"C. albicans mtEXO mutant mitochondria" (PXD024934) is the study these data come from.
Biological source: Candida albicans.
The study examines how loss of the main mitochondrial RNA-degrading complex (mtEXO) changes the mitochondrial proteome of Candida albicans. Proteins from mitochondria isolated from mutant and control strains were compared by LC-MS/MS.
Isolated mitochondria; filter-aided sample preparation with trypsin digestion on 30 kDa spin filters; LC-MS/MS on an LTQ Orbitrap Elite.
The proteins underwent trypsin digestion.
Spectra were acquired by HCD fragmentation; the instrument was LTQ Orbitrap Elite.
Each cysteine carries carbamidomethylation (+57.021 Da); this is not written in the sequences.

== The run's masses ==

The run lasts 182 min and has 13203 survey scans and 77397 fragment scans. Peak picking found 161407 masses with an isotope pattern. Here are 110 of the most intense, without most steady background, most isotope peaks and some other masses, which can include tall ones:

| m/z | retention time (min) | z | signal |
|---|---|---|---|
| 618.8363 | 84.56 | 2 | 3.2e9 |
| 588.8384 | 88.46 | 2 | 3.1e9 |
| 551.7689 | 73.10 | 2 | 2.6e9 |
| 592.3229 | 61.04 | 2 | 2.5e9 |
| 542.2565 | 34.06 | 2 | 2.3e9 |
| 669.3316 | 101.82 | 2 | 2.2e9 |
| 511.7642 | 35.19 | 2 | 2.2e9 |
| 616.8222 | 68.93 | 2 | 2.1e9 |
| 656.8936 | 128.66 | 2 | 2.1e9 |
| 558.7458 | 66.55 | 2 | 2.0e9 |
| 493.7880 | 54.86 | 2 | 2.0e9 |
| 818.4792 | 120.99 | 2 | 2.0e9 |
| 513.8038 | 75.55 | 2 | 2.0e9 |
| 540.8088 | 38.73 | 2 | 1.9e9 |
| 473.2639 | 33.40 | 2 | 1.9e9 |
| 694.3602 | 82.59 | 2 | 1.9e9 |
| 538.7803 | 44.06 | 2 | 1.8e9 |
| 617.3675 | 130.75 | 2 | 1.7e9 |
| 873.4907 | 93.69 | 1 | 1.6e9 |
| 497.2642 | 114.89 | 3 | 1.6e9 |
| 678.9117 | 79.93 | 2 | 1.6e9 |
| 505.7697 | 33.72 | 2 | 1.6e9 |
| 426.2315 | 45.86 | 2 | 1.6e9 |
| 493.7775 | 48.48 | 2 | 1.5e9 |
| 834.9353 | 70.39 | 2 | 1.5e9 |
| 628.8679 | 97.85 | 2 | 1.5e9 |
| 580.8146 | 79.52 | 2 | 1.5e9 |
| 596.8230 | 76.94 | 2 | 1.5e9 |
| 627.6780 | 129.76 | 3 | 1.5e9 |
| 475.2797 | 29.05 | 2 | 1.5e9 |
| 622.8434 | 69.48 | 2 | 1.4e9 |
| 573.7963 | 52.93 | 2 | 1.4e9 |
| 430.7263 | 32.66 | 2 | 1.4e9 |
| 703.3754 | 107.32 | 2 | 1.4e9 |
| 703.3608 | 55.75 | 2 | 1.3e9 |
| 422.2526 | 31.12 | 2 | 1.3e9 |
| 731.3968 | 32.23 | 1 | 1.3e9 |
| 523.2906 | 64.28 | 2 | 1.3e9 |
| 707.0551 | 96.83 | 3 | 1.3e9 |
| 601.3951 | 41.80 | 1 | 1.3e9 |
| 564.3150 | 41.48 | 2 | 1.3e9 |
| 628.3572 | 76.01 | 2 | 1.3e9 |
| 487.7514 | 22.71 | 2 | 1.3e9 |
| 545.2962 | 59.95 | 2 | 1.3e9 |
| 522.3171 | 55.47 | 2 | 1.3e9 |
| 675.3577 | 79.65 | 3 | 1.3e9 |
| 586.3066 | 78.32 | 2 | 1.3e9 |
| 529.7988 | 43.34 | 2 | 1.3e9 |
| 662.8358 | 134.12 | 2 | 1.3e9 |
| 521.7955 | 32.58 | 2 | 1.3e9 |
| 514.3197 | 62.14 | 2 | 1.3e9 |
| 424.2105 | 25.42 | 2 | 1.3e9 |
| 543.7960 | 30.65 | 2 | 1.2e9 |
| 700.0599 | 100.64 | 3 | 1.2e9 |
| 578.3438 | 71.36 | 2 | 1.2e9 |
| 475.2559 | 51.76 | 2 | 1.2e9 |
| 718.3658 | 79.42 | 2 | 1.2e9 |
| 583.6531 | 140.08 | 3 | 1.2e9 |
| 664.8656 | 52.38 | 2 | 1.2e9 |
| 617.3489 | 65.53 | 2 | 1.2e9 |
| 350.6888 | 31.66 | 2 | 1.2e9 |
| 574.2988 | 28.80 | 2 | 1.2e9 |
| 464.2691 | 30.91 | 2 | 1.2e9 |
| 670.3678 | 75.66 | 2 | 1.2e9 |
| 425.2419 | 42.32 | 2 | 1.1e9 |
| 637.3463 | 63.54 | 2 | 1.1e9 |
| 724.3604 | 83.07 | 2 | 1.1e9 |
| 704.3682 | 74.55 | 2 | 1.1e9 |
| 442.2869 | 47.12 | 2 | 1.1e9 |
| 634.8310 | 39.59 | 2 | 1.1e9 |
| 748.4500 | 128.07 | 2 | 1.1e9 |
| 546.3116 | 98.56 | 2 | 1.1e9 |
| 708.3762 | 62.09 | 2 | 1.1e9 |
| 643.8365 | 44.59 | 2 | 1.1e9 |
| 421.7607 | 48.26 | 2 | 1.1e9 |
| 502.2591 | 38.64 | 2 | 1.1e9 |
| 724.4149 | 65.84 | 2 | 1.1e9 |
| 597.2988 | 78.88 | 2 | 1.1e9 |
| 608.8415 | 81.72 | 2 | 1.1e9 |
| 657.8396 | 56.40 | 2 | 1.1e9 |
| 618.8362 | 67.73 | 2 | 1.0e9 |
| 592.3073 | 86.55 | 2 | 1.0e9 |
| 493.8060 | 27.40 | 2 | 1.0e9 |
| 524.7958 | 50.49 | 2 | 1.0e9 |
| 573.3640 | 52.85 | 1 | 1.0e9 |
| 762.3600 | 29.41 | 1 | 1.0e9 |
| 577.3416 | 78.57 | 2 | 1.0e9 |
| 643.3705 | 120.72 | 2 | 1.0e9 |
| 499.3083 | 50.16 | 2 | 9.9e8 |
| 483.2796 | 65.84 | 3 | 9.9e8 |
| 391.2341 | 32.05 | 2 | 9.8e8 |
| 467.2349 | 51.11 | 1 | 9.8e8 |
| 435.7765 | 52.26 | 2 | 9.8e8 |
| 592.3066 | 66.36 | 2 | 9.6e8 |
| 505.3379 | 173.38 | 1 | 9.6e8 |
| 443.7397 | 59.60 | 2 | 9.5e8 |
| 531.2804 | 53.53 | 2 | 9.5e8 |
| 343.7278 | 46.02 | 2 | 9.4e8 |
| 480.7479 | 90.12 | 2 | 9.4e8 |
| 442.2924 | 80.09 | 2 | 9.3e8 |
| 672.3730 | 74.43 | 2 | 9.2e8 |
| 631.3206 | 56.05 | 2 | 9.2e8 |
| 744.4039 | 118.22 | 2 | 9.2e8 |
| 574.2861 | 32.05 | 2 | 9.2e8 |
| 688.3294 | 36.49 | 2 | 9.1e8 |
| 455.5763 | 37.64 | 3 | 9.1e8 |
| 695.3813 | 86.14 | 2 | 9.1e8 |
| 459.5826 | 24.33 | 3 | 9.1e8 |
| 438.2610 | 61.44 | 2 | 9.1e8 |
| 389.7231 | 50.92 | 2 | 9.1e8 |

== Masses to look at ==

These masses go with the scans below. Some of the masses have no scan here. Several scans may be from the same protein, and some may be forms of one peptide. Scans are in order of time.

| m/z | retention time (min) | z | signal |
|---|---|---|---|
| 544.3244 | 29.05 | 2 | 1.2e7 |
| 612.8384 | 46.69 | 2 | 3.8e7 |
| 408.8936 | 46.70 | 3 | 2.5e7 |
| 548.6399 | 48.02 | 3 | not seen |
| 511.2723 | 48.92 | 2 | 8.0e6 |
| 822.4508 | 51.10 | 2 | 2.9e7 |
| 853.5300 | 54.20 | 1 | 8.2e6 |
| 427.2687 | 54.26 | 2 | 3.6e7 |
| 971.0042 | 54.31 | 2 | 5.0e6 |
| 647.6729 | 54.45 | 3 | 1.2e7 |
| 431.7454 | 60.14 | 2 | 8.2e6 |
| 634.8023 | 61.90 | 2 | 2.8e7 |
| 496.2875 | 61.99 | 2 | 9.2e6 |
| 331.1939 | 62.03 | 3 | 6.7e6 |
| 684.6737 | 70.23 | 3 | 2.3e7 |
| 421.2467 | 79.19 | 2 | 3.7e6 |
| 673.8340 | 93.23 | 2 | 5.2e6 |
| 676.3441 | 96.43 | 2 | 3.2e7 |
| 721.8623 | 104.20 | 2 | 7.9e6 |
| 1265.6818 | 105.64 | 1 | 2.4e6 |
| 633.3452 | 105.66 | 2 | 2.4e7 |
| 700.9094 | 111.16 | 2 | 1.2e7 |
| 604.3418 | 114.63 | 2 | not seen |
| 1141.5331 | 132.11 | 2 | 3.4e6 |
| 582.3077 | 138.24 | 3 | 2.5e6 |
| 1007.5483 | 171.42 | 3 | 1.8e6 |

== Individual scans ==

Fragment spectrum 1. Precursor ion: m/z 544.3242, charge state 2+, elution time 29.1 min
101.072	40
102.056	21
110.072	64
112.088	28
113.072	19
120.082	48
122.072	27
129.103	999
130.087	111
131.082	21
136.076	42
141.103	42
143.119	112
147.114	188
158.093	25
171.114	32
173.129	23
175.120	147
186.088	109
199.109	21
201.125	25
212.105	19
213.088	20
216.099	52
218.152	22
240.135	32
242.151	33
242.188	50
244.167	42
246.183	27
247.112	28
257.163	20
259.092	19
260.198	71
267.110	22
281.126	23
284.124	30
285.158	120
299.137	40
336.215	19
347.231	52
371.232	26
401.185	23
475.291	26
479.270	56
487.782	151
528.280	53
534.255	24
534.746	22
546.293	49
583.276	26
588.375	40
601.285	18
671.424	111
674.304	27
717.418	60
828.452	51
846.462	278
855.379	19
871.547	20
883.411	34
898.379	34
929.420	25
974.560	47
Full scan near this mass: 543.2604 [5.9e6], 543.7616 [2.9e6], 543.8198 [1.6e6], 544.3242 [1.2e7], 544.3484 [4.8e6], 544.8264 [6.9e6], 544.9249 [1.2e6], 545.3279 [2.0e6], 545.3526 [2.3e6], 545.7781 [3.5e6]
Best match: IKEELQTVK
Estimated confidence: confident
Assigned peaks:
| m/z | ion |
|---|---|
| 147.114 | y1 +K |
| 246.183 | y2 +V |
| 347.231 | y3 +T |
| 475.291 | y4 +Q |
| 588.375 | y5 +L |
| 717.418 | y6 +E |
| 846.462 | y7 +E |
| 974.560 | y8 +K |
| 487.782 | y8++ |
| 242.188 | b2 +IK |
| 371.232 | b3 +E |
| 129.103 | y1-H2O |
| 130.087 | y1-NH3 |
| 828.452 | y7-H2O |
| 479.270 | y8-NH3++ |
| 101.072 | Imm-Q |
| 102.056 | Imm-E |

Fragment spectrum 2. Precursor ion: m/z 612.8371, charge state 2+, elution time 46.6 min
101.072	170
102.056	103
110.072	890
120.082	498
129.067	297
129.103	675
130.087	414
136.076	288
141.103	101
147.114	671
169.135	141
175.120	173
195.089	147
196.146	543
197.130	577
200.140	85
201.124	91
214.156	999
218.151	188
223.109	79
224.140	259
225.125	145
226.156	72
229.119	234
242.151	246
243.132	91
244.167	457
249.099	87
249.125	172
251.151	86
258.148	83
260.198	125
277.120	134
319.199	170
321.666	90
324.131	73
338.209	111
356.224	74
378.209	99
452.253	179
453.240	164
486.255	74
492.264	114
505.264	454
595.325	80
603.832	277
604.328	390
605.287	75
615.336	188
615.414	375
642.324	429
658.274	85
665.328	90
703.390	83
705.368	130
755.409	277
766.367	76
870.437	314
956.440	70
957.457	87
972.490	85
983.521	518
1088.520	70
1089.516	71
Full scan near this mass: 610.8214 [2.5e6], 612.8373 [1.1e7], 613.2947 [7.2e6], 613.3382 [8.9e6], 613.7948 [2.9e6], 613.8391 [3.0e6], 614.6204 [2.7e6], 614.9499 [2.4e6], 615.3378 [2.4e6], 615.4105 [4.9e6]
Best match: QILDLHGETAK
Estimated confidence: confident
Assigned peaks:
| m/z | ion |
|---|---|
| 147.114 | y1 +K |
| 218.151 | y2 +A |
| 319.199 | y3 +T |
| 505.264 | y5 +GE |
| 642.324 | y6 +H |
| 321.666 | y6++ |
| 755.409 | y7 +L |
| 378.209 | y7++ |
| 870.437 | y8 +D |
| 983.521 | y9 +L |
| 492.264 | y9++ |
| 242.151 | b2 +QI |
| 129.103 | y1-H2O |
| 130.087 | y1-NH3 |
| 200.140 | y2-H2O |
| 201.124 | y2-NH3 |
| 224.140 | b2-H2O |
| 225.125 | b2-NH3 |
| 338.209 | b3-NH3 |
| 452.253 | b4-H2O |
| 453.240 | b4-NH3 |
| 101.072 | a1 |
| 214.156 | a2 |
| 603.832 | precursor-H2O++ |
| 604.328 | precursor-NH3++ |
| 195.089 | internal HG |
| 229.119 | internal LD |
| 251.151 | internal LH |
| 324.131 | internal HGE |
| 102.056 | Imm-E |
| 110.072 | Imm-H |

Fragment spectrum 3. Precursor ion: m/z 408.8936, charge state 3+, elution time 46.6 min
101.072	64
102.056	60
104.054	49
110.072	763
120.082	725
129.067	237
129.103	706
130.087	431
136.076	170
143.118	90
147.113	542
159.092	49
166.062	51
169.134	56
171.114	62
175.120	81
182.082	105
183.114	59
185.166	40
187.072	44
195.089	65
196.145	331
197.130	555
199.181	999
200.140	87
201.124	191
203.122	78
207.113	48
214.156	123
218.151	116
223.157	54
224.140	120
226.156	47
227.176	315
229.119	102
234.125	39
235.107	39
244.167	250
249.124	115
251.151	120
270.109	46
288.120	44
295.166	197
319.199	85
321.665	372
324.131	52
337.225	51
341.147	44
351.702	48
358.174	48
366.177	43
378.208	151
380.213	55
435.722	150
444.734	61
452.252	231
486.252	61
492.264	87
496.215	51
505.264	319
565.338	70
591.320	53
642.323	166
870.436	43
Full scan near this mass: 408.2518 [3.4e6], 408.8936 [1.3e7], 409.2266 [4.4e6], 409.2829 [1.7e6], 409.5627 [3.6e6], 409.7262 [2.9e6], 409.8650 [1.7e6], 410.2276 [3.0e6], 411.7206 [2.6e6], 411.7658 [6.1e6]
Same neutral mass as scan 2, at another charge and at about the same time. Recurring here: scan 2's y2, y3, y5, y6, y6++, y7++, y8 and y9++.
Best match: QILDLHGETAK
Estimated confidence: confident
Assigned peaks:
| m/z | ion |
|---|---|
| 147.113 | y1 +K |
| 218.151 | y2 +A |
| 319.199 | y3 +T |
| 505.264 | y5 +GE |
| 642.323 | y6 +H |
| 321.665 | y6++ |
| 378.208 | y7++ +L |
| 870.436 | y8 +D |
| 435.722 | y8++ |
| 492.264 | y9++ +L |
| 129.103 | y1-H2O |
| 130.087 | y1-NH3 |
| 200.140 | y2-H2O |
| 201.124 | y2-NH3 |
| 224.140 | b2-H2O |
| 337.225 | b3-H2O |
| 452.252 | b4-H2O |
| 565.338 | b5-H2O |
| 351.702 | b6-H2O++ |
| 380.213 | b7-H2O++ |
| 444.734 | b8-H2O++ |
| 101.072 | a1 |
| 214.156 | a2 |
| 270.109 | internal GET-H2O |
| 288.120 | internal GET |
| 324.131 | internal HGE |
| 366.177 | internal DLH |
| 102.056 | Imm-E |
| 110.072 | Imm-H |

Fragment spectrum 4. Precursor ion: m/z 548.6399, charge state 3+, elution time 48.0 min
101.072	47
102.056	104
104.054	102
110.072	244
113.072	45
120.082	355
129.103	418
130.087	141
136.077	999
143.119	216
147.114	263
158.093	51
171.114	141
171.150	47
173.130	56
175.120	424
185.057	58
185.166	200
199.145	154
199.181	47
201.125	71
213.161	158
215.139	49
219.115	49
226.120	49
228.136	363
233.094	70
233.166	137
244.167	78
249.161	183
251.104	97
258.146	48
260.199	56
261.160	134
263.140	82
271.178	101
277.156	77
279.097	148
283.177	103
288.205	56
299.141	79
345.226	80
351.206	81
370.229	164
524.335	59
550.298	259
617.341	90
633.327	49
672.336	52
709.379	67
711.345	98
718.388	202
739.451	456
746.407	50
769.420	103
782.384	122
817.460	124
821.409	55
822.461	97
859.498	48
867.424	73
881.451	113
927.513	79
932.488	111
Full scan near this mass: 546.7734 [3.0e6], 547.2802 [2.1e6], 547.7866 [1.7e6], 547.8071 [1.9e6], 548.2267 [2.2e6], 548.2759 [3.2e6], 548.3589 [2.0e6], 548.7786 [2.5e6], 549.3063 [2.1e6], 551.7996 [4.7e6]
Best match: SKENNVIILTSNSPK
Estimated confidence: probable
Assigned peaks:
| m/z | ion |
|---|---|
| 147.114 | y1 +K |
| 244.167 | y2 +P |
| 633.327 | y6 |
| 746.407 | y7 +L |
| 859.498 | y8 +I |
| 672.336 | b6 |
| 129.103 | y1-H2O |
| 130.087 | y1-NH3 |
| 822.461 | precursor++ |
| 102.056 | Imm-E |

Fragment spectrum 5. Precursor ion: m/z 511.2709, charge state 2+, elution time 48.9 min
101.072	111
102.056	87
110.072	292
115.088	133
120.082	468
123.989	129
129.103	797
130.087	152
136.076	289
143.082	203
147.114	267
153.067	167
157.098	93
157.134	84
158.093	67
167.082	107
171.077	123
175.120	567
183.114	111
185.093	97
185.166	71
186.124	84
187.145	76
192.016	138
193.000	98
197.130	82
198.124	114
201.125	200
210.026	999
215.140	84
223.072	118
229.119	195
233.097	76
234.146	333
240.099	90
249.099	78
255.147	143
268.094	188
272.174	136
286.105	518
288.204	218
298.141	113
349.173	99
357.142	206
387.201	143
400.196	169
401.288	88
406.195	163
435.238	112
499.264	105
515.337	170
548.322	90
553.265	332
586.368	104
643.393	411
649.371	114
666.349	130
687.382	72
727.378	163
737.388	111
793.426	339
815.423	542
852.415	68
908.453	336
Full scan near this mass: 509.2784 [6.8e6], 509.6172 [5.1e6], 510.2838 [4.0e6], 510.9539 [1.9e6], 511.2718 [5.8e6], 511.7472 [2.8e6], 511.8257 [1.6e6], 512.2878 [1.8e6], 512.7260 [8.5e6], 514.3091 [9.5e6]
Best match: IDGSTIYPR
Estimated confidence: confident
Assigned peaks:
| m/z | ion |
|---|---|
| 175.120 | y1 +R |
| 272.174 | y2 +P |
| 435.238 | y3 +Y |
| 548.322 | y4 +I |
| 649.371 | y5 +T |
| 793.426 | y7 +GS |
| 908.453 | y8 +D |
| 229.119 | b2 +ID |
| 158.093 | y1-NH3 |
| 255.147 | y2-NH3 |
| 201.125 | a2 |
| 136.076 | Imm-Y |

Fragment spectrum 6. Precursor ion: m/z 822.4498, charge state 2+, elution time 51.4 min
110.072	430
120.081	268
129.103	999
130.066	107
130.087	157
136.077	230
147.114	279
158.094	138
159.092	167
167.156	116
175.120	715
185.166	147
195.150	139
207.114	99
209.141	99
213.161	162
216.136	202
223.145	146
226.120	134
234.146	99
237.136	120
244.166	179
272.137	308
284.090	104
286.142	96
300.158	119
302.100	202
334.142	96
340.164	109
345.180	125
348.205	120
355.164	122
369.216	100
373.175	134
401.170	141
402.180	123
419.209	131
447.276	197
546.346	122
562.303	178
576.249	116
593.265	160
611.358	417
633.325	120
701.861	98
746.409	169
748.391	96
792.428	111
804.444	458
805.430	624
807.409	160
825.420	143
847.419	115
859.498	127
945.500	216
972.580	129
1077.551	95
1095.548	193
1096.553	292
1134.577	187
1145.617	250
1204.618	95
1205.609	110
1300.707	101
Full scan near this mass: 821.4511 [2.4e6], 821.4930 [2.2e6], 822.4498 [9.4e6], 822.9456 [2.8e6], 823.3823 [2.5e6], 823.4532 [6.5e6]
The same neutral mass as scan 4, at another charge, but 3 min later. Recurring here: scan 4's y1, y2, y6, y7 and y8.
Best match: SKENNVIILTSNSPK
Estimated confidence: probable
Assigned peaks:
| m/z | ion |
|---|---|
| 147.114 | y1 +K |
| 244.166 | y2 +P |
| 633.325 | y6 |
| 746.409 | y7 +L |
| 859.498 | y8 +I |
| 972.580 | y9 +I |
| 216.136 | b2 +SK |
| 345.180 | b3 +E |
| 129.103 | y1-H2O |
| 130.087 | y1-NH3 |

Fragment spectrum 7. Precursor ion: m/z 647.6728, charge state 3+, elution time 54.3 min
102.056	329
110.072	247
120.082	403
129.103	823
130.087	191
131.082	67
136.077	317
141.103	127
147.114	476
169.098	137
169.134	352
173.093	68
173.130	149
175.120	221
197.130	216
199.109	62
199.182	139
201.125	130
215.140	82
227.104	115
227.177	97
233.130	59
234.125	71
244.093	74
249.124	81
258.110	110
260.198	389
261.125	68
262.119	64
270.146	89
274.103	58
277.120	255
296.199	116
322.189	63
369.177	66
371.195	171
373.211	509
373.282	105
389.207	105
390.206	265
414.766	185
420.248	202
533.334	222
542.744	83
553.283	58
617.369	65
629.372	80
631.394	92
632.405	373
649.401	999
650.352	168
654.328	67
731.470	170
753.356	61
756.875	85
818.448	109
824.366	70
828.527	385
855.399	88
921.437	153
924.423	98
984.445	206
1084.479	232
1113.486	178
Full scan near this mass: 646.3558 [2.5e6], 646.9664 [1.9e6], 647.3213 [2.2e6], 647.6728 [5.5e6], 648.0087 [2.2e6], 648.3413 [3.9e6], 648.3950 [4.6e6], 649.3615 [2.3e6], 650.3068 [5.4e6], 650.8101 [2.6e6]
Best match: LSTNHTSGGEEPVVLSSVK
Estimated confidence: confident
Assigned peaks:
| m/z | ion |
|---|---|
| 147.114 | y1 +K |
| 420.248 | y4 +SSV |
| 533.334 | y5 +L |
| 632.405 | y6 +V |
| 731.470 | y7 +V |
| 828.527 | y8 +P |
| 414.766 | y8++ |
| 201.125 | b2 +LS |
| 553.283 | b5 +TNH |
| 654.328 | b6 +T |
| 855.399 | b9 +SGG |
| 984.445 | b10 +E |
| 1113.486 | b11 +E |
| 129.103 | y1-H2O |
| 130.087 | y1-NH3 |
| 173.130 | a2 |
| 244.093 | internal GGE |
| 296.199 | internal PVV |
| 102.056 | Imm-E |
| 110.072 | Imm-H |

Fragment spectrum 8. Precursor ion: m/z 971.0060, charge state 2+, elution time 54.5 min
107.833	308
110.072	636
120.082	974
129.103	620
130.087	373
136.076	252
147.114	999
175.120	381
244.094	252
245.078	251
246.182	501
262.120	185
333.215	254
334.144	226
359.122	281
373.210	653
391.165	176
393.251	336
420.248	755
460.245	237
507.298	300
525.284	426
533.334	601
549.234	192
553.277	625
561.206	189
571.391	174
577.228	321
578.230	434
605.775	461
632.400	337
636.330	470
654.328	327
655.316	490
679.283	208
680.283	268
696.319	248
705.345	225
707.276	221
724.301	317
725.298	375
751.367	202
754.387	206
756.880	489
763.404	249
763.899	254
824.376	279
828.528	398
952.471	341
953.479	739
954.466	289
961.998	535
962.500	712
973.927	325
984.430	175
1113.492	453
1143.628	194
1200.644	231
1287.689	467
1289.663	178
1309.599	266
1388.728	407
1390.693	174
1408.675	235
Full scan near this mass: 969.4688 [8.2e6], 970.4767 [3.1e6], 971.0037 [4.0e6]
Same neutral mass as scan 7, in a different charge state and at about the same time. Shared peaks include scan 7's b6, b10, b11, y1, y4, y5, y6 and y8.
Best match: LSTNHTSGGEEPVVLSSVK
Estimated confidence: confident
Assigned peaks:
| m/z | ion |
|---|---|
| 147.114 | y1 +K |
| 246.182 | y2 +V |
| 333.215 | y3 +S |
| 420.248 | y4 +S |
| 533.334 | y5 +L |
| 632.400 | y6 +V |
| 828.528 | y8 +PV |
| 1143.628 | y11 +GEE |
| 1200.644 | y12 +G |
| 1287.689 | y13 +S |
| 1388.728 | y14 +T |
| 763.404 | y15++ +H |
| 553.277 | b5 |
| 654.328 | b6 +T |
| 984.430 | b10 |
| 1113.492 | b11 +E |
| 605.775 | b12++ +P |
| 1309.599 | b13 +V |
| 655.316 | b13++ |
| 1408.675 | b14 +V |
| 129.103 | y1-H2O |
| 130.087 | y1-NH3 |
| 754.387 | y15-H2O++ |
| 1390.693 | b14-H2O |
| 696.319 | b14-NH3++ |
| 525.284 | a5 |
| 961.998 | precursor-H2O++ |
| 962.500 | precursor-NH3++ |
| 244.094 | internal GGE |
| 110.072 | Imm-H |
| 763.899 | y15++ 13C |

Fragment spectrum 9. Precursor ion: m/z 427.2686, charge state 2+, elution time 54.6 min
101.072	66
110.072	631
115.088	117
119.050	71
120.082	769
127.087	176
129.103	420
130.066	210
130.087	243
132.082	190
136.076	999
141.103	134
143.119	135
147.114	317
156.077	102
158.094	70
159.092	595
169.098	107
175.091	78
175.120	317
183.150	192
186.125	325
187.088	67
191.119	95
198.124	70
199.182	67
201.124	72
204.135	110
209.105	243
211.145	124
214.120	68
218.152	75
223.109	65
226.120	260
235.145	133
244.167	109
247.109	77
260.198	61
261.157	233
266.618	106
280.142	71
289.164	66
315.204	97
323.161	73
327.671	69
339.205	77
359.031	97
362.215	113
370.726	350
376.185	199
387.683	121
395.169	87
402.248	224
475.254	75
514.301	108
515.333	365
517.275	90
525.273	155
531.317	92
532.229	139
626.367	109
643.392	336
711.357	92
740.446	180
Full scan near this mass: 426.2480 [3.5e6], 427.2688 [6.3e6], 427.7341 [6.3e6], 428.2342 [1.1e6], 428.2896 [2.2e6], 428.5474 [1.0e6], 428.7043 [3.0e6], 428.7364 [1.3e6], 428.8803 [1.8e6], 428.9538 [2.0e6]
Best match: IPQLINR
Estimated confidence: confident
Assigned peaks:
| m/z | ion |
|---|---|
| 175.120 | y1 +R |
| 289.164 | y2 +N |
| 402.248 | y3 +I |
| 515.333 | y4 +L |
| 643.392 | y5 +Q |
| 740.446 | y6 +P |
| 370.726 | y6++ |
| 211.145 | b2 +IP |
| 339.205 | b3 +Q |
| 158.094 | y1-NH3 |
| 626.367 | y5-NH3 |
| 362.215 | y6-NH3++ |
| 183.150 | a2 |
| 101.072 | Imm-Q |

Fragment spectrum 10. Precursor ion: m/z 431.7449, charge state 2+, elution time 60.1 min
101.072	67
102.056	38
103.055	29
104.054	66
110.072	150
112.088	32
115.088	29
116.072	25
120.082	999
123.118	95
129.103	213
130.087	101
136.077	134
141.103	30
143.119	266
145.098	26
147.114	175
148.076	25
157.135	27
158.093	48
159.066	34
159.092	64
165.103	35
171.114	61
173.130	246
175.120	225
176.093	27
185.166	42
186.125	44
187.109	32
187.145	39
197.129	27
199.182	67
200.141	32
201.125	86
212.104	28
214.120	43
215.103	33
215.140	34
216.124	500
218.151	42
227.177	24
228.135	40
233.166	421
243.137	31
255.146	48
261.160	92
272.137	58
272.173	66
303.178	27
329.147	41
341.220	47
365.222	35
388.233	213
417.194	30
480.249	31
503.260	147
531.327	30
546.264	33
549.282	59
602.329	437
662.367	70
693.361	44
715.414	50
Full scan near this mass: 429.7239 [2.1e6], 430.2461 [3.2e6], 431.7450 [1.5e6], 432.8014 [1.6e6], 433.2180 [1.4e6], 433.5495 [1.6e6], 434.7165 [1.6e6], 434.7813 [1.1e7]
Best match: FIVDVNR
Estimated confidence: confident
Assigned peaks:
| m/z | ion |
|---|---|
| 175.120 | y1 +R |
| 388.233 | y3 +VN |
| 503.260 | y4 +D |
| 602.329 | y5 +V |
| 715.414 | y6 +I |
| 261.160 | b2 +FI |
| 158.093 | y1-NH3 |
| 272.137 | y2-NH3 |
| 233.166 | a2 |
| 186.125 | internal VN-CO |
| 187.109 | internal VD-CO |
| 214.120 | internal VN |
| 215.103 | internal VD |
| 329.147 | internal DVN |
| 112.088 | Imm-R-NH3 |
| 120.082 | Imm-F |

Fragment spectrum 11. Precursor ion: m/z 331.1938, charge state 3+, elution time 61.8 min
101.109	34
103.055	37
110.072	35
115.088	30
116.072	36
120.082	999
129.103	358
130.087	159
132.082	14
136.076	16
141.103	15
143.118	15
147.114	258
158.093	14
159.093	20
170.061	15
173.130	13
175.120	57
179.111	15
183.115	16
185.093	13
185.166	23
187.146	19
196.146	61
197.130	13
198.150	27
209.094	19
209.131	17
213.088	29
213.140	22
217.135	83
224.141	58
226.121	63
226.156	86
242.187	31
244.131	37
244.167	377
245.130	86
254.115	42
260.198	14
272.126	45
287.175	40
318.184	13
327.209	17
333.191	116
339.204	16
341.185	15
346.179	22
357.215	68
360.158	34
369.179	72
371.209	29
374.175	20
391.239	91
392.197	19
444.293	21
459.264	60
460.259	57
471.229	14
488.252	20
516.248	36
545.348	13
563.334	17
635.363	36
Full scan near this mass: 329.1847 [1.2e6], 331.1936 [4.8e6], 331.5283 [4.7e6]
Best match: IKDPFFPK
Estimated confidence: confident
Assigned peaks:
| m/z | ion |
|---|---|
| 147.114 | y1 +K |
| 244.167 | y2 +P |
| 391.239 | y3 +F |
| 635.363 | y5 +PF |
| 318.184 | y5++ |
| 242.187 | b2 +IK |
| 357.215 | b3 +D |
| 179.111 | b3++ |
| 129.103 | y1-H2O |
| 130.087 | y1-NH3 |
| 226.156 | y2-H2O |
| 339.204 | b3-H2O |
| 185.093 | internal DP-CO |
| 213.088 | internal DP |
| 217.135 | internal PF-CO |
| 244.131 | internal KD |
| 245.130 | internal PF |
| 341.185 | internal KDP |
| 360.158 | internal DPF |
| 392.197 | internal PFF |
| 488.252 | internal KDPF |
| 101.109 | Imm-K |
| 120.082 | Imm-F |

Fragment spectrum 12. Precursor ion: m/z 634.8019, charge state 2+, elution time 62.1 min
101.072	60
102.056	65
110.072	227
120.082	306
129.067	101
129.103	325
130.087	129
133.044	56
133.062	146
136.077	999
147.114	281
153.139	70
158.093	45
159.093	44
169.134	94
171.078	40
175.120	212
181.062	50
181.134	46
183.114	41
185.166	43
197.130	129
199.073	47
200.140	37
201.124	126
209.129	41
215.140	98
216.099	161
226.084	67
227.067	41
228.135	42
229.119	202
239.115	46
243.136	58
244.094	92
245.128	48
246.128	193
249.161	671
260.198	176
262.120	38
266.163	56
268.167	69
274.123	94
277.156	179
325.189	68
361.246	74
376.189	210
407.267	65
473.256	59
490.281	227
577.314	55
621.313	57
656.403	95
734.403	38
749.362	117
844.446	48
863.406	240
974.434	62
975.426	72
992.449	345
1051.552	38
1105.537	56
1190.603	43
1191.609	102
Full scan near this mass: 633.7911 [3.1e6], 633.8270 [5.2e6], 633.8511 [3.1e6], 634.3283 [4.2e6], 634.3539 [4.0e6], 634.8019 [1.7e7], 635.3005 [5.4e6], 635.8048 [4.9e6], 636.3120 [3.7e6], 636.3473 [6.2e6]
Best match: YLENDGSPFAR
Estimated confidence: confident
Assigned peaks:
| m/z | ion |
|---|---|
| 175.120 | y1 +R |
| 490.281 | y4 +PFA |
| 577.314 | y5 +S |
| 749.362 | y7 +DG |
| 863.406 | y8 +N |
| 992.449 | y9 +E |
| 1105.537 | y10 +L |
| 277.156 | b2 +YL |
| 158.093 | y1-NH3 |
| 473.256 | y4-NH3 |
| 974.434 | y9-H2O |
| 975.426 | y9-NH3 |
| 249.161 | a2 |
| 215.140 | internal LE-CO |
| 216.099 | internal EN-CO |
| 226.084 | internal EN-H2O |
| 243.136 | internal LE |
| 244.094 | internal EN |
| 245.128 | internal PF |
| 102.056 | Imm-E |
| 120.082 | Imm-F |
| 136.077 | Imm-Y |

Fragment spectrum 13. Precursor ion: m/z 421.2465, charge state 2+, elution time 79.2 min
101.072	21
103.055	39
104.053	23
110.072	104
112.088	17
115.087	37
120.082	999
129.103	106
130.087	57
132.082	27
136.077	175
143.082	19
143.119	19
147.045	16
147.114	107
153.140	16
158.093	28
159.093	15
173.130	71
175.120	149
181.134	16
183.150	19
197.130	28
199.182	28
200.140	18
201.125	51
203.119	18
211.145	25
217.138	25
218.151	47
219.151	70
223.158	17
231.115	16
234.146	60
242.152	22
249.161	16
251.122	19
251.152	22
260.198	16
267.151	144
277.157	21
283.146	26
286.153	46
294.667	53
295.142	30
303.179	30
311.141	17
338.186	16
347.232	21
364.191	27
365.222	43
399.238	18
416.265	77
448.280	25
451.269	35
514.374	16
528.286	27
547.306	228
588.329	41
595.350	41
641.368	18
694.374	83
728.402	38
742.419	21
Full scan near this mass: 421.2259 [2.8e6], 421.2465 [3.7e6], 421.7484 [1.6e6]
Best match: VFFTLSK
Estimated confidence: confident
Assigned peaks:
| m/z | ion |
|---|---|
| 147.114 | y1 +K |
| 234.146 | y2 +S |
| 347.232 | y3 +L |
| 448.280 | y4 +T |
| 595.350 | y5 +F |
| 742.419 | y6 +F |
| 129.103 | y1-H2O |
| 130.087 | y1-NH3 |
| 219.151 | a2 |
| 120.082 | Imm-F |

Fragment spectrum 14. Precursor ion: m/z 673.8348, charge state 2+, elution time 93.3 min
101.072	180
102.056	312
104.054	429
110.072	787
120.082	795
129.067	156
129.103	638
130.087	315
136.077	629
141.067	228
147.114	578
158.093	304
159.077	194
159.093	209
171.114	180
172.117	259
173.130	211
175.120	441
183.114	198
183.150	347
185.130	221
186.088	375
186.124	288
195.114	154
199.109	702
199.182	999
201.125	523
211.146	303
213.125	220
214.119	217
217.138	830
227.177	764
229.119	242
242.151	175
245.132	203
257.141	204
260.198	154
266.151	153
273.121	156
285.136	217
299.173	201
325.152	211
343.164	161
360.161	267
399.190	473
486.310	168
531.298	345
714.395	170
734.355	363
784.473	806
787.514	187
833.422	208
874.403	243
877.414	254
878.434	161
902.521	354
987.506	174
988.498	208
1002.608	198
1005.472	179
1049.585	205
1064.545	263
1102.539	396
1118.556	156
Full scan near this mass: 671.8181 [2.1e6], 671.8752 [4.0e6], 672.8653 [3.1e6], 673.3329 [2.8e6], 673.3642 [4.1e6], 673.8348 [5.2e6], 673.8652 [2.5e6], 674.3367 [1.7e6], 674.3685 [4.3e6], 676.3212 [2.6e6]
Best match: MIDLCNNPLTR
Estimated confidence: confident
Assigned peaks:
| m/z | ion |
|---|---|
| 175.120 | y1 +R |
| 486.310 | y4 +PLT |
| 714.395 | y6 +NN |
| 987.506 | y8 +LC |
| 1102.539 | y9 +D |
| 245.132 | b2 +MI |
| 360.161 | b3 +D |
| 158.093 | y1-NH3 |
| 217.138 | a2 |
| 104.054 | Imm-M |

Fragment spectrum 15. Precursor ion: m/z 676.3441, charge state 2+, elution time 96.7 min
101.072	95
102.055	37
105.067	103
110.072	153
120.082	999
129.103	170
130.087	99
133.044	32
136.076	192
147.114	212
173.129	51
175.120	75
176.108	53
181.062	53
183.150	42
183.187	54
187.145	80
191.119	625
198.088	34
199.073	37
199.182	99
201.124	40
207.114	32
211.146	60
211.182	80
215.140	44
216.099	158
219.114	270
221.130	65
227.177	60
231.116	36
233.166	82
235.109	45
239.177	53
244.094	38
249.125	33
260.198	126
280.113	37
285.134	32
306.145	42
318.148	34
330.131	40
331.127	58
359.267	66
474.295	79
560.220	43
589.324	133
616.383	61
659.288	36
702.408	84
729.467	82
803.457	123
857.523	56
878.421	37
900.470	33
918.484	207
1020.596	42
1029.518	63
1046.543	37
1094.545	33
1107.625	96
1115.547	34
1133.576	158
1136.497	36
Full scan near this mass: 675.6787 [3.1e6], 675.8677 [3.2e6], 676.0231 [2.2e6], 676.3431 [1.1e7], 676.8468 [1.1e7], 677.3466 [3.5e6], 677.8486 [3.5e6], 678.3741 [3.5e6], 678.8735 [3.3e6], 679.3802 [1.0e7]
Best match: AFSQDTIDDVLK
Estimated confidence: confident
Assigned peaks:
| m/z | ion |
|---|---|
| 147.114 | y1 +K |
| 260.198 | y2 +L |
| 359.267 | y3 +V |
| 474.295 | y4 +D |
| 589.324 | y5 +D |
| 702.408 | y6 +I |
| 803.457 | y7 +T |
| 918.484 | y8 +D |
| 1046.543 | y9 +Q |
| 1133.576 | y10 +S |
| 219.114 | b2 +AF |
| 306.145 | b3 +S |
| 129.103 | y1-H2O |
| 130.087 | y1-NH3 |
| 900.470 | y8-H2O |
| 1029.518 | y9-NH3 |
| 191.119 | a2 |
| 187.145 | internal TI-CO |
| 198.088 | internal SQ-H2O |
| 207.114 | internal FS-CO |
| 215.140 | internal TI |
| 216.099 | internal SQ |
| 235.109 | internal FS |
| 244.094 | internal QD |
| 330.131 | internal DDV |
| 331.127 | internal SQD |
| 101.072 | Imm-Q |
| 120.082 | Imm-F |

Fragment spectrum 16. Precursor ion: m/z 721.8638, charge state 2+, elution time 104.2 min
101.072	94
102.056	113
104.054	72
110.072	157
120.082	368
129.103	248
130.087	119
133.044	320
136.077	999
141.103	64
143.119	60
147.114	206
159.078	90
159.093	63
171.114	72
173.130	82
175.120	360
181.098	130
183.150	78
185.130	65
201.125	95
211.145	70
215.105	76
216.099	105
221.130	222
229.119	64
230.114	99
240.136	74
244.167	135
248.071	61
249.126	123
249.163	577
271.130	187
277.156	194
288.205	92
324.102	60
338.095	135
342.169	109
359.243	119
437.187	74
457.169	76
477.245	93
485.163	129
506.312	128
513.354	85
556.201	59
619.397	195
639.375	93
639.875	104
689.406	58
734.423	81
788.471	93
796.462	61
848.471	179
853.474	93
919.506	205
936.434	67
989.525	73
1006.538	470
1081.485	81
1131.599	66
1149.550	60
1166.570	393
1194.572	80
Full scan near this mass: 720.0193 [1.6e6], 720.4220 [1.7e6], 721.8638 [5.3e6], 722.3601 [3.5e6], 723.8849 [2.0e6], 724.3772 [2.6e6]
Best match: IYCSANDLFALR
Estimated confidence: confident
Assigned peaks:
| m/z | ion |
|---|---|
| 175.120 | y1 +R |
| 288.205 | y2 +L |
| 359.243 | y3 +A |
| 506.312 | y4 +F |
| 619.397 | y5 +L |
| 734.423 | y6 +D |
| 848.471 | y7 +N |
| 919.506 | y8 +A |
| 1006.538 | y9 +S |
| 1166.570 | y10 +C |
| 277.156 | b2 +IY |
| 437.187 | b3 +C |
| 1149.550 | y10-NH3 |
| 249.163 | a2 |
| 159.078 | internal SA |
| 185.130 | internal AL |
| 201.125 | internal DL-CO |
| 229.119 | internal DL |
| 248.071 | internal CS |
| 324.102 | internal YC |
| 120.082 | Imm-F |
| 133.044 | Imm-C(cam) |
| 136.077 | Imm-Y |

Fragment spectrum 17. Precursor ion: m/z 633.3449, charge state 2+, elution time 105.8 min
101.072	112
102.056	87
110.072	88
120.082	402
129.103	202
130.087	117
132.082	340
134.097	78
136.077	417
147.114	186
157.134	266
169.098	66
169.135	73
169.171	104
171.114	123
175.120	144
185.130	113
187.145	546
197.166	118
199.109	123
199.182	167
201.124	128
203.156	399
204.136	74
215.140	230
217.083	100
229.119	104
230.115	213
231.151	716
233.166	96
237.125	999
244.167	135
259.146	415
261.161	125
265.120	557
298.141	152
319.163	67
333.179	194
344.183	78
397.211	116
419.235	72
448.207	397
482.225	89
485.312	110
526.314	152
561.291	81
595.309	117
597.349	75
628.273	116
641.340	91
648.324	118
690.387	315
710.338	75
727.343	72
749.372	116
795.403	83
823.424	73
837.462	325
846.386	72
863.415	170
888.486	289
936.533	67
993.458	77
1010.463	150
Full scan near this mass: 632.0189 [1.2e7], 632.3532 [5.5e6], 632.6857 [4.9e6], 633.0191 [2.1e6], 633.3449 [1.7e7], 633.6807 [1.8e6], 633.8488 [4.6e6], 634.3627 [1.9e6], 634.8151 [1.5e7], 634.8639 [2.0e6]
Best match: TYLPTPAEVFK
Estimated confidence: probable
Assigned peaks:
| m/z | ion |
|---|---|
| 147.114 | y1 +K |
| 690.387 | y6 |
| 888.486 | y8 +PT |
| 265.120 | b2 +TY |
| 129.103 | y1-H2O |
| 130.087 | y1-NH3 |
| 237.125 | a2 |
| 298.141 | internal PAE |
| 397.211 | internal PAEV |
| 595.309 | internal PTPAEV |
| 102.056 | Imm-E |
| 120.082 | Imm-F |
| 136.077 | Imm-Y |

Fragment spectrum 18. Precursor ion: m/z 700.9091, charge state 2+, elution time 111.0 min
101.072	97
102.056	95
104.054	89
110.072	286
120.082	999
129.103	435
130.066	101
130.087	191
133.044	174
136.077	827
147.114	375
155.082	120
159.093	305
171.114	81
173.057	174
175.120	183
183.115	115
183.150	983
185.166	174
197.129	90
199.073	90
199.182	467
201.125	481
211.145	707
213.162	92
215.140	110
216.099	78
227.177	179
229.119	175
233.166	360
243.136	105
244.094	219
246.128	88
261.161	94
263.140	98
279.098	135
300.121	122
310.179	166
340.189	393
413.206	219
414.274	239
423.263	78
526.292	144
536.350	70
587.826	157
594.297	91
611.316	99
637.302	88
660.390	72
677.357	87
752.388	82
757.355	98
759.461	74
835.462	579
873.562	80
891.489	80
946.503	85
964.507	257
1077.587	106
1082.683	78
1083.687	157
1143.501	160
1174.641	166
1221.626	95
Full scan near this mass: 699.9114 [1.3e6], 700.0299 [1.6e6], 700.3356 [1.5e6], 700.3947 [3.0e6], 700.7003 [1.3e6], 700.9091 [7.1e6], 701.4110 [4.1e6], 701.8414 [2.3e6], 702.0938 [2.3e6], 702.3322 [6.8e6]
Best match: IIPLEPSDIIYK
Estimated confidence: confident
Assigned peaks:
| m/z | ion |
|---|---|
| 147.114 | y1 +K |
| 310.179 | y2 +Y |
| 423.263 | y3 +I |
| 536.350 | y4 +I |
| 835.462 | y7 +PSD |
| 964.507 | y8 +E |
| 1077.587 | y9 +L |
| 1174.641 | y10 +P |
| 587.826 | y10++ |
| 227.177 | b2 +II |
| 129.103 | y1-H2O |
| 130.087 | y1-NH3 |
| 946.503 | y8-H2O |
| 199.182 | a2 |
| 300.121 | internal PSD |
| 340.189 | internal PLE |
| 413.206 | internal PSDI |
| 526.292 | internal PSDII |
| 102.056 | Imm-E |
| 136.077 | Imm-Y |

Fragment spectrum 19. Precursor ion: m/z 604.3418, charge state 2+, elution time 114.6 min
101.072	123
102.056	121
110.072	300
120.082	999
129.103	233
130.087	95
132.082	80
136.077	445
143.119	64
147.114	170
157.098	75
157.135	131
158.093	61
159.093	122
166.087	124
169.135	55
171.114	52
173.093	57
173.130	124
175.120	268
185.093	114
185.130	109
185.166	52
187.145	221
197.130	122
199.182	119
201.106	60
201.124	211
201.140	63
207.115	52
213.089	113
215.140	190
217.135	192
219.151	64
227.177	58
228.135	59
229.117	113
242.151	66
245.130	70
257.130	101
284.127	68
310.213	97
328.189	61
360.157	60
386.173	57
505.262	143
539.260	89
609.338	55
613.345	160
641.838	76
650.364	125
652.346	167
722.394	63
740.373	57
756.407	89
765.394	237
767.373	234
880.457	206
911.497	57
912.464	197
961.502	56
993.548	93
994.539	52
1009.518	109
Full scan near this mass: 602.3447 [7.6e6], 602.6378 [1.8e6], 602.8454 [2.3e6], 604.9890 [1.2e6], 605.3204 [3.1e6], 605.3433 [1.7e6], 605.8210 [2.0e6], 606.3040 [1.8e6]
Best match: LTILDIYNSR
Estimated confidence: confident
Assigned peaks:
| m/z | ion |
|---|---|
| 175.120 | y1 +R |
| 539.260 | y4 +YNS |
| 652.346 | y5 +I |
| 767.373 | y6 +D |
| 880.457 | y7 +L |
| 993.548 | y8 +I |
| 215.140 | b2 +LT |
| 158.093 | y1-NH3 |
| 197.130 | b2-H2O |
| 310.213 | b3-H2O |
| 187.145 | a2 |
| 136.077 | Imm-Y |

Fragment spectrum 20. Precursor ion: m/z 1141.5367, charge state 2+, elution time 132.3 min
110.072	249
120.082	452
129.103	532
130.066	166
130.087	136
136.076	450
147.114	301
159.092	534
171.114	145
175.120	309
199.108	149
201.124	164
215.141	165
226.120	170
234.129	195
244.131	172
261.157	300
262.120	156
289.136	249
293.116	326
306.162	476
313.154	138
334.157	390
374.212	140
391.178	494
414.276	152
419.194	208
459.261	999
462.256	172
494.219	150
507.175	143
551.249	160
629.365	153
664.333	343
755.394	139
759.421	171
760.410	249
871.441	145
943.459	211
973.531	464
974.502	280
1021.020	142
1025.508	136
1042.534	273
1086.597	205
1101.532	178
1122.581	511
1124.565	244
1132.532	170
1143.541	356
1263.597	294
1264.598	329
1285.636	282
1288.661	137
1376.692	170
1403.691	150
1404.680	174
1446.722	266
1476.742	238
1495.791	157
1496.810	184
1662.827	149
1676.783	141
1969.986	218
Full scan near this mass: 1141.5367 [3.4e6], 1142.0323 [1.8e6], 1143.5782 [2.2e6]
Best match: WFGVDFEDYPHQMGLPTNK as its M+1 isotope
Estimated confidence: confident
Assigned peaks:
| m/z | ion |
|---|---|
| 147.114 | y1 +K |
| 261.157 | y2 +N |
| 459.261 | y4 +PT |
| 629.365 | y6 +GL |
| 760.410 | y7 +M |
| 1122.581 | y10 +PHQ |
| 1285.636 | y11 +Y |
| 1676.783 | y14 +FED |
| 334.157 | b2 +WF |
| 391.178 | b3 +G |
| 129.103 | y1-H2O |
| 130.087 | y1-NH3 |
| 244.131 | y2-NH3 |
| 871.441 | y8-NH3 |
| 306.162 | a2 |
| 171.114 | internal GL |
| 199.108 | internal PT |
| 313.154 | internal PTN |
| 419.194 | internal FGVD |
| 494.219 | internal PHQM |
| 507.175 | internal DFED |
| 110.072 | Imm-H |
| 120.082 | Imm-F |
| 136.076 | Imm-Y |
| 159.092 | Imm-W |

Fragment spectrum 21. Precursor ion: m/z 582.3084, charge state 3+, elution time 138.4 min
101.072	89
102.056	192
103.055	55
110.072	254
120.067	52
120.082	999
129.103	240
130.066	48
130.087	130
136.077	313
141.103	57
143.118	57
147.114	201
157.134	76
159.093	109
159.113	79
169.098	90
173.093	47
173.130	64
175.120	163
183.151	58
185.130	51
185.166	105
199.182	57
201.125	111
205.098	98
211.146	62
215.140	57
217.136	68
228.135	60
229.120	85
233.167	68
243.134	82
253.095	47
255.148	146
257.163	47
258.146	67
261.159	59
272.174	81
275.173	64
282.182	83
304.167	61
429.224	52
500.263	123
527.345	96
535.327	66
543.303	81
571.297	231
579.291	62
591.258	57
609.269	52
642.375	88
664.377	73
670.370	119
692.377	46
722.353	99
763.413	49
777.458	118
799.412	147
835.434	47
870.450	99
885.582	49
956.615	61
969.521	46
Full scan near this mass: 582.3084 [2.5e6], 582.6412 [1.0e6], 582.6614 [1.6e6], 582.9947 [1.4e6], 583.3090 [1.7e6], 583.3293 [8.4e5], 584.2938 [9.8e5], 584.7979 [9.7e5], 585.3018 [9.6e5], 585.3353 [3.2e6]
Best match: ENIHDLIFALNFGNK
Estimated confidence: confident
Assigned peaks:
| m/z | ion |
|---|---|
| 147.114 | y1 +K |
| 261.159 | y2 +N |
| 579.291 | y5 +NFG |
| 692.377 | y6 +L |
| 763.413 | y7 +A |
| 609.269 | b5 |
| 722.353 | b6 +L |
| 835.434 | b7 +I |
| 129.103 | y1-H2O |
| 130.087 | y1-NH3 |
| 591.258 | b5-H2O |
| 102.056 | a1 |
| 110.072 | Imm-H |
| 120.082 | Imm-F |
Likely co-fragmented peptide: RGSQAAVEAVIEFLQK (3+, m/z 582.66): y2 275.173, b4 429.224, b5 500.263, y4 535.327, b6 571.297, b7 670.370, y6 777.458, b8 799.412, b9 870.450, b10 969.521

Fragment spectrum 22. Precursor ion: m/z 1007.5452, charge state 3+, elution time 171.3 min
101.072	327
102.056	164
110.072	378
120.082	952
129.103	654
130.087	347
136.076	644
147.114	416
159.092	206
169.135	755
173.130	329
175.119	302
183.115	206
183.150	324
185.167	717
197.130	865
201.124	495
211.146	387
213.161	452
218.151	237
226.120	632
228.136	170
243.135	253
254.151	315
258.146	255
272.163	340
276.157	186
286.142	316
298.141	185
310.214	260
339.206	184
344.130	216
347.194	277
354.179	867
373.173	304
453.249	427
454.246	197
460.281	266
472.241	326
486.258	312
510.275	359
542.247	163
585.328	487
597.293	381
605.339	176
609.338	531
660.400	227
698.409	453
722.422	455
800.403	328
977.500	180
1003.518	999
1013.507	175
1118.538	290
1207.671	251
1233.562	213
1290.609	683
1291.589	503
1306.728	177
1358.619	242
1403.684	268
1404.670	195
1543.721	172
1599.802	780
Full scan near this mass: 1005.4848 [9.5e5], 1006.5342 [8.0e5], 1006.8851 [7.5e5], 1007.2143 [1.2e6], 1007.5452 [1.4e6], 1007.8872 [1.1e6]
Best match: VILDSGIPQQVGVLPVIGDDPMDSLLAEK as its M+2 isotope
Estimated confidence: confident
Assigned peaks:
| m/z | ion |
|---|---|
| 147.114 | y1 +K |
| 276.157 | y2 +E |
| 347.194 | y3 +A |
| 460.281 | y4 +L |
| 660.400 | y6 +SL |
| 1003.518 | y9 +PMD |
| 1118.538 | y10 +D |
| 1233.562 | y11 +D |
| 1290.609 | y12 +G |
| 1403.684 | y13 +I |
| 1599.802 | y15 +PV |
| 800.403 | y15++ |
| 213.161 | b2 +VI |
| 585.328 | b6 |
| 698.409 | b7 +I |
| 1207.671 | b12 |
| 1306.728 | b13 +V |
| 129.103 | y1-H2O |
| 130.087 | y1-NH3 |
| 258.146 | y2-H2O |
| 185.167 | a2 |
| 286.142 | internal IGD |
| 310.214 | internal VLP |
| 339.206 | internal IPQ |
| 344.130 | internal DPM |
| 354.179 | internal PQQ |
| 373.173 | internal LDSG |
| 453.249 | internal PQQV |
| 597.293 | internal PVIGDD |
| 609.338 | internal PQQVGV |
| 101.072 | Imm-Q |
| 102.056 | Imm-E |

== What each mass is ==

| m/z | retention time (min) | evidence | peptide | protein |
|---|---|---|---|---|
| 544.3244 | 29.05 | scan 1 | IKEELQTVK | KRE5 |
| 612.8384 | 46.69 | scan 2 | QILDLHGETAK | EHD3 |
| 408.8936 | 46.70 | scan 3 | QILDLHGETAK | EHD3 |
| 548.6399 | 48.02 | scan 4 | SKENNVIILTSNSPK | EHD3 |
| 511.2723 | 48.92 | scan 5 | IDGSTIYPR | KRE5 |
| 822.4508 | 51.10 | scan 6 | SKENNVIILTSNSPK | EHD3 |
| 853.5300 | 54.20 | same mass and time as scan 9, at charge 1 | IPQLINR | EHD3 |
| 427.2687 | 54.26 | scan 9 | IPQLINR | EHD3 |
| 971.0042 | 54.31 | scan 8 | LSTNHTSGGEEPVVLSSVK | EHD3 |
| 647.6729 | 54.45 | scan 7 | LSTNHTSGGEEPVVLSSVK | EHD3 |
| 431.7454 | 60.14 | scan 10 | FIVDVNR | KRE5 |
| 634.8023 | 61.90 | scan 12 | YLENDGSPFAR | EHD3 |
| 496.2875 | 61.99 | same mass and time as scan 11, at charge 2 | IKDPFFPK | EHD3 |
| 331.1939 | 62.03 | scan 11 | IKDPFFPK | EHD3 |
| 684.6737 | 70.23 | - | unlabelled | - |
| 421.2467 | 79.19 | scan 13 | VFFTLSK | KRE5 |
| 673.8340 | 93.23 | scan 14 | MIDLCNNPLTR | KRE5 |
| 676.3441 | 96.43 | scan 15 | AFSQDTIDDVLK | EHD3 |
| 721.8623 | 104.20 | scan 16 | IYCSANDLFALR | KRE5 |
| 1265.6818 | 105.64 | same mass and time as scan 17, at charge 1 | TYLPTPAEVFK | EHD3 |
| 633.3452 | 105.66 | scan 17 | TYLPTPAEVFK | EHD3 |
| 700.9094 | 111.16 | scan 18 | IIPLEPSDIIYK | KRE5 |
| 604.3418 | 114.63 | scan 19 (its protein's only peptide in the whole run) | LTILDIYNSR | ADA2 (rests on one peptide) |
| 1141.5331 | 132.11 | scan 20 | WFGVDFEDYPHQMGLPTNK as its M+1 isotope | EHD3 |
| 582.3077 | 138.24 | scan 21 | ENIHDLIFALNFGNK | KRE5 |
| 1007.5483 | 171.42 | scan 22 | VILDSGIPQQVGVLPVIGDDPMDSLLAEK as its M+2 isotope | KRE5 |

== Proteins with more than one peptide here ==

- Scans 1, 5, 10, 13, 14, 16, 18, 21 and 22: 9 peptides of Kre5p (KRE5, A0A1D8PJN6). These scans cover residues 162-173, 377-385, 487-501, 506-541, 659-670, 872-878, 1111-1119 and 1372-1382 of its 1447 residues.
- Scans 2, 3, 4, 6, 7, 8, 9, 11, 12, 15, 17 and 20: 9 peptides of 3-hydroxyisobutyryl-CoA hydrolase (EHD3, Q5AI24). These scans cover residues 28-46, 81-95, 226-232, 289-311, 376-383, 417-435, 450-460 and 478-488 of its 502 residues.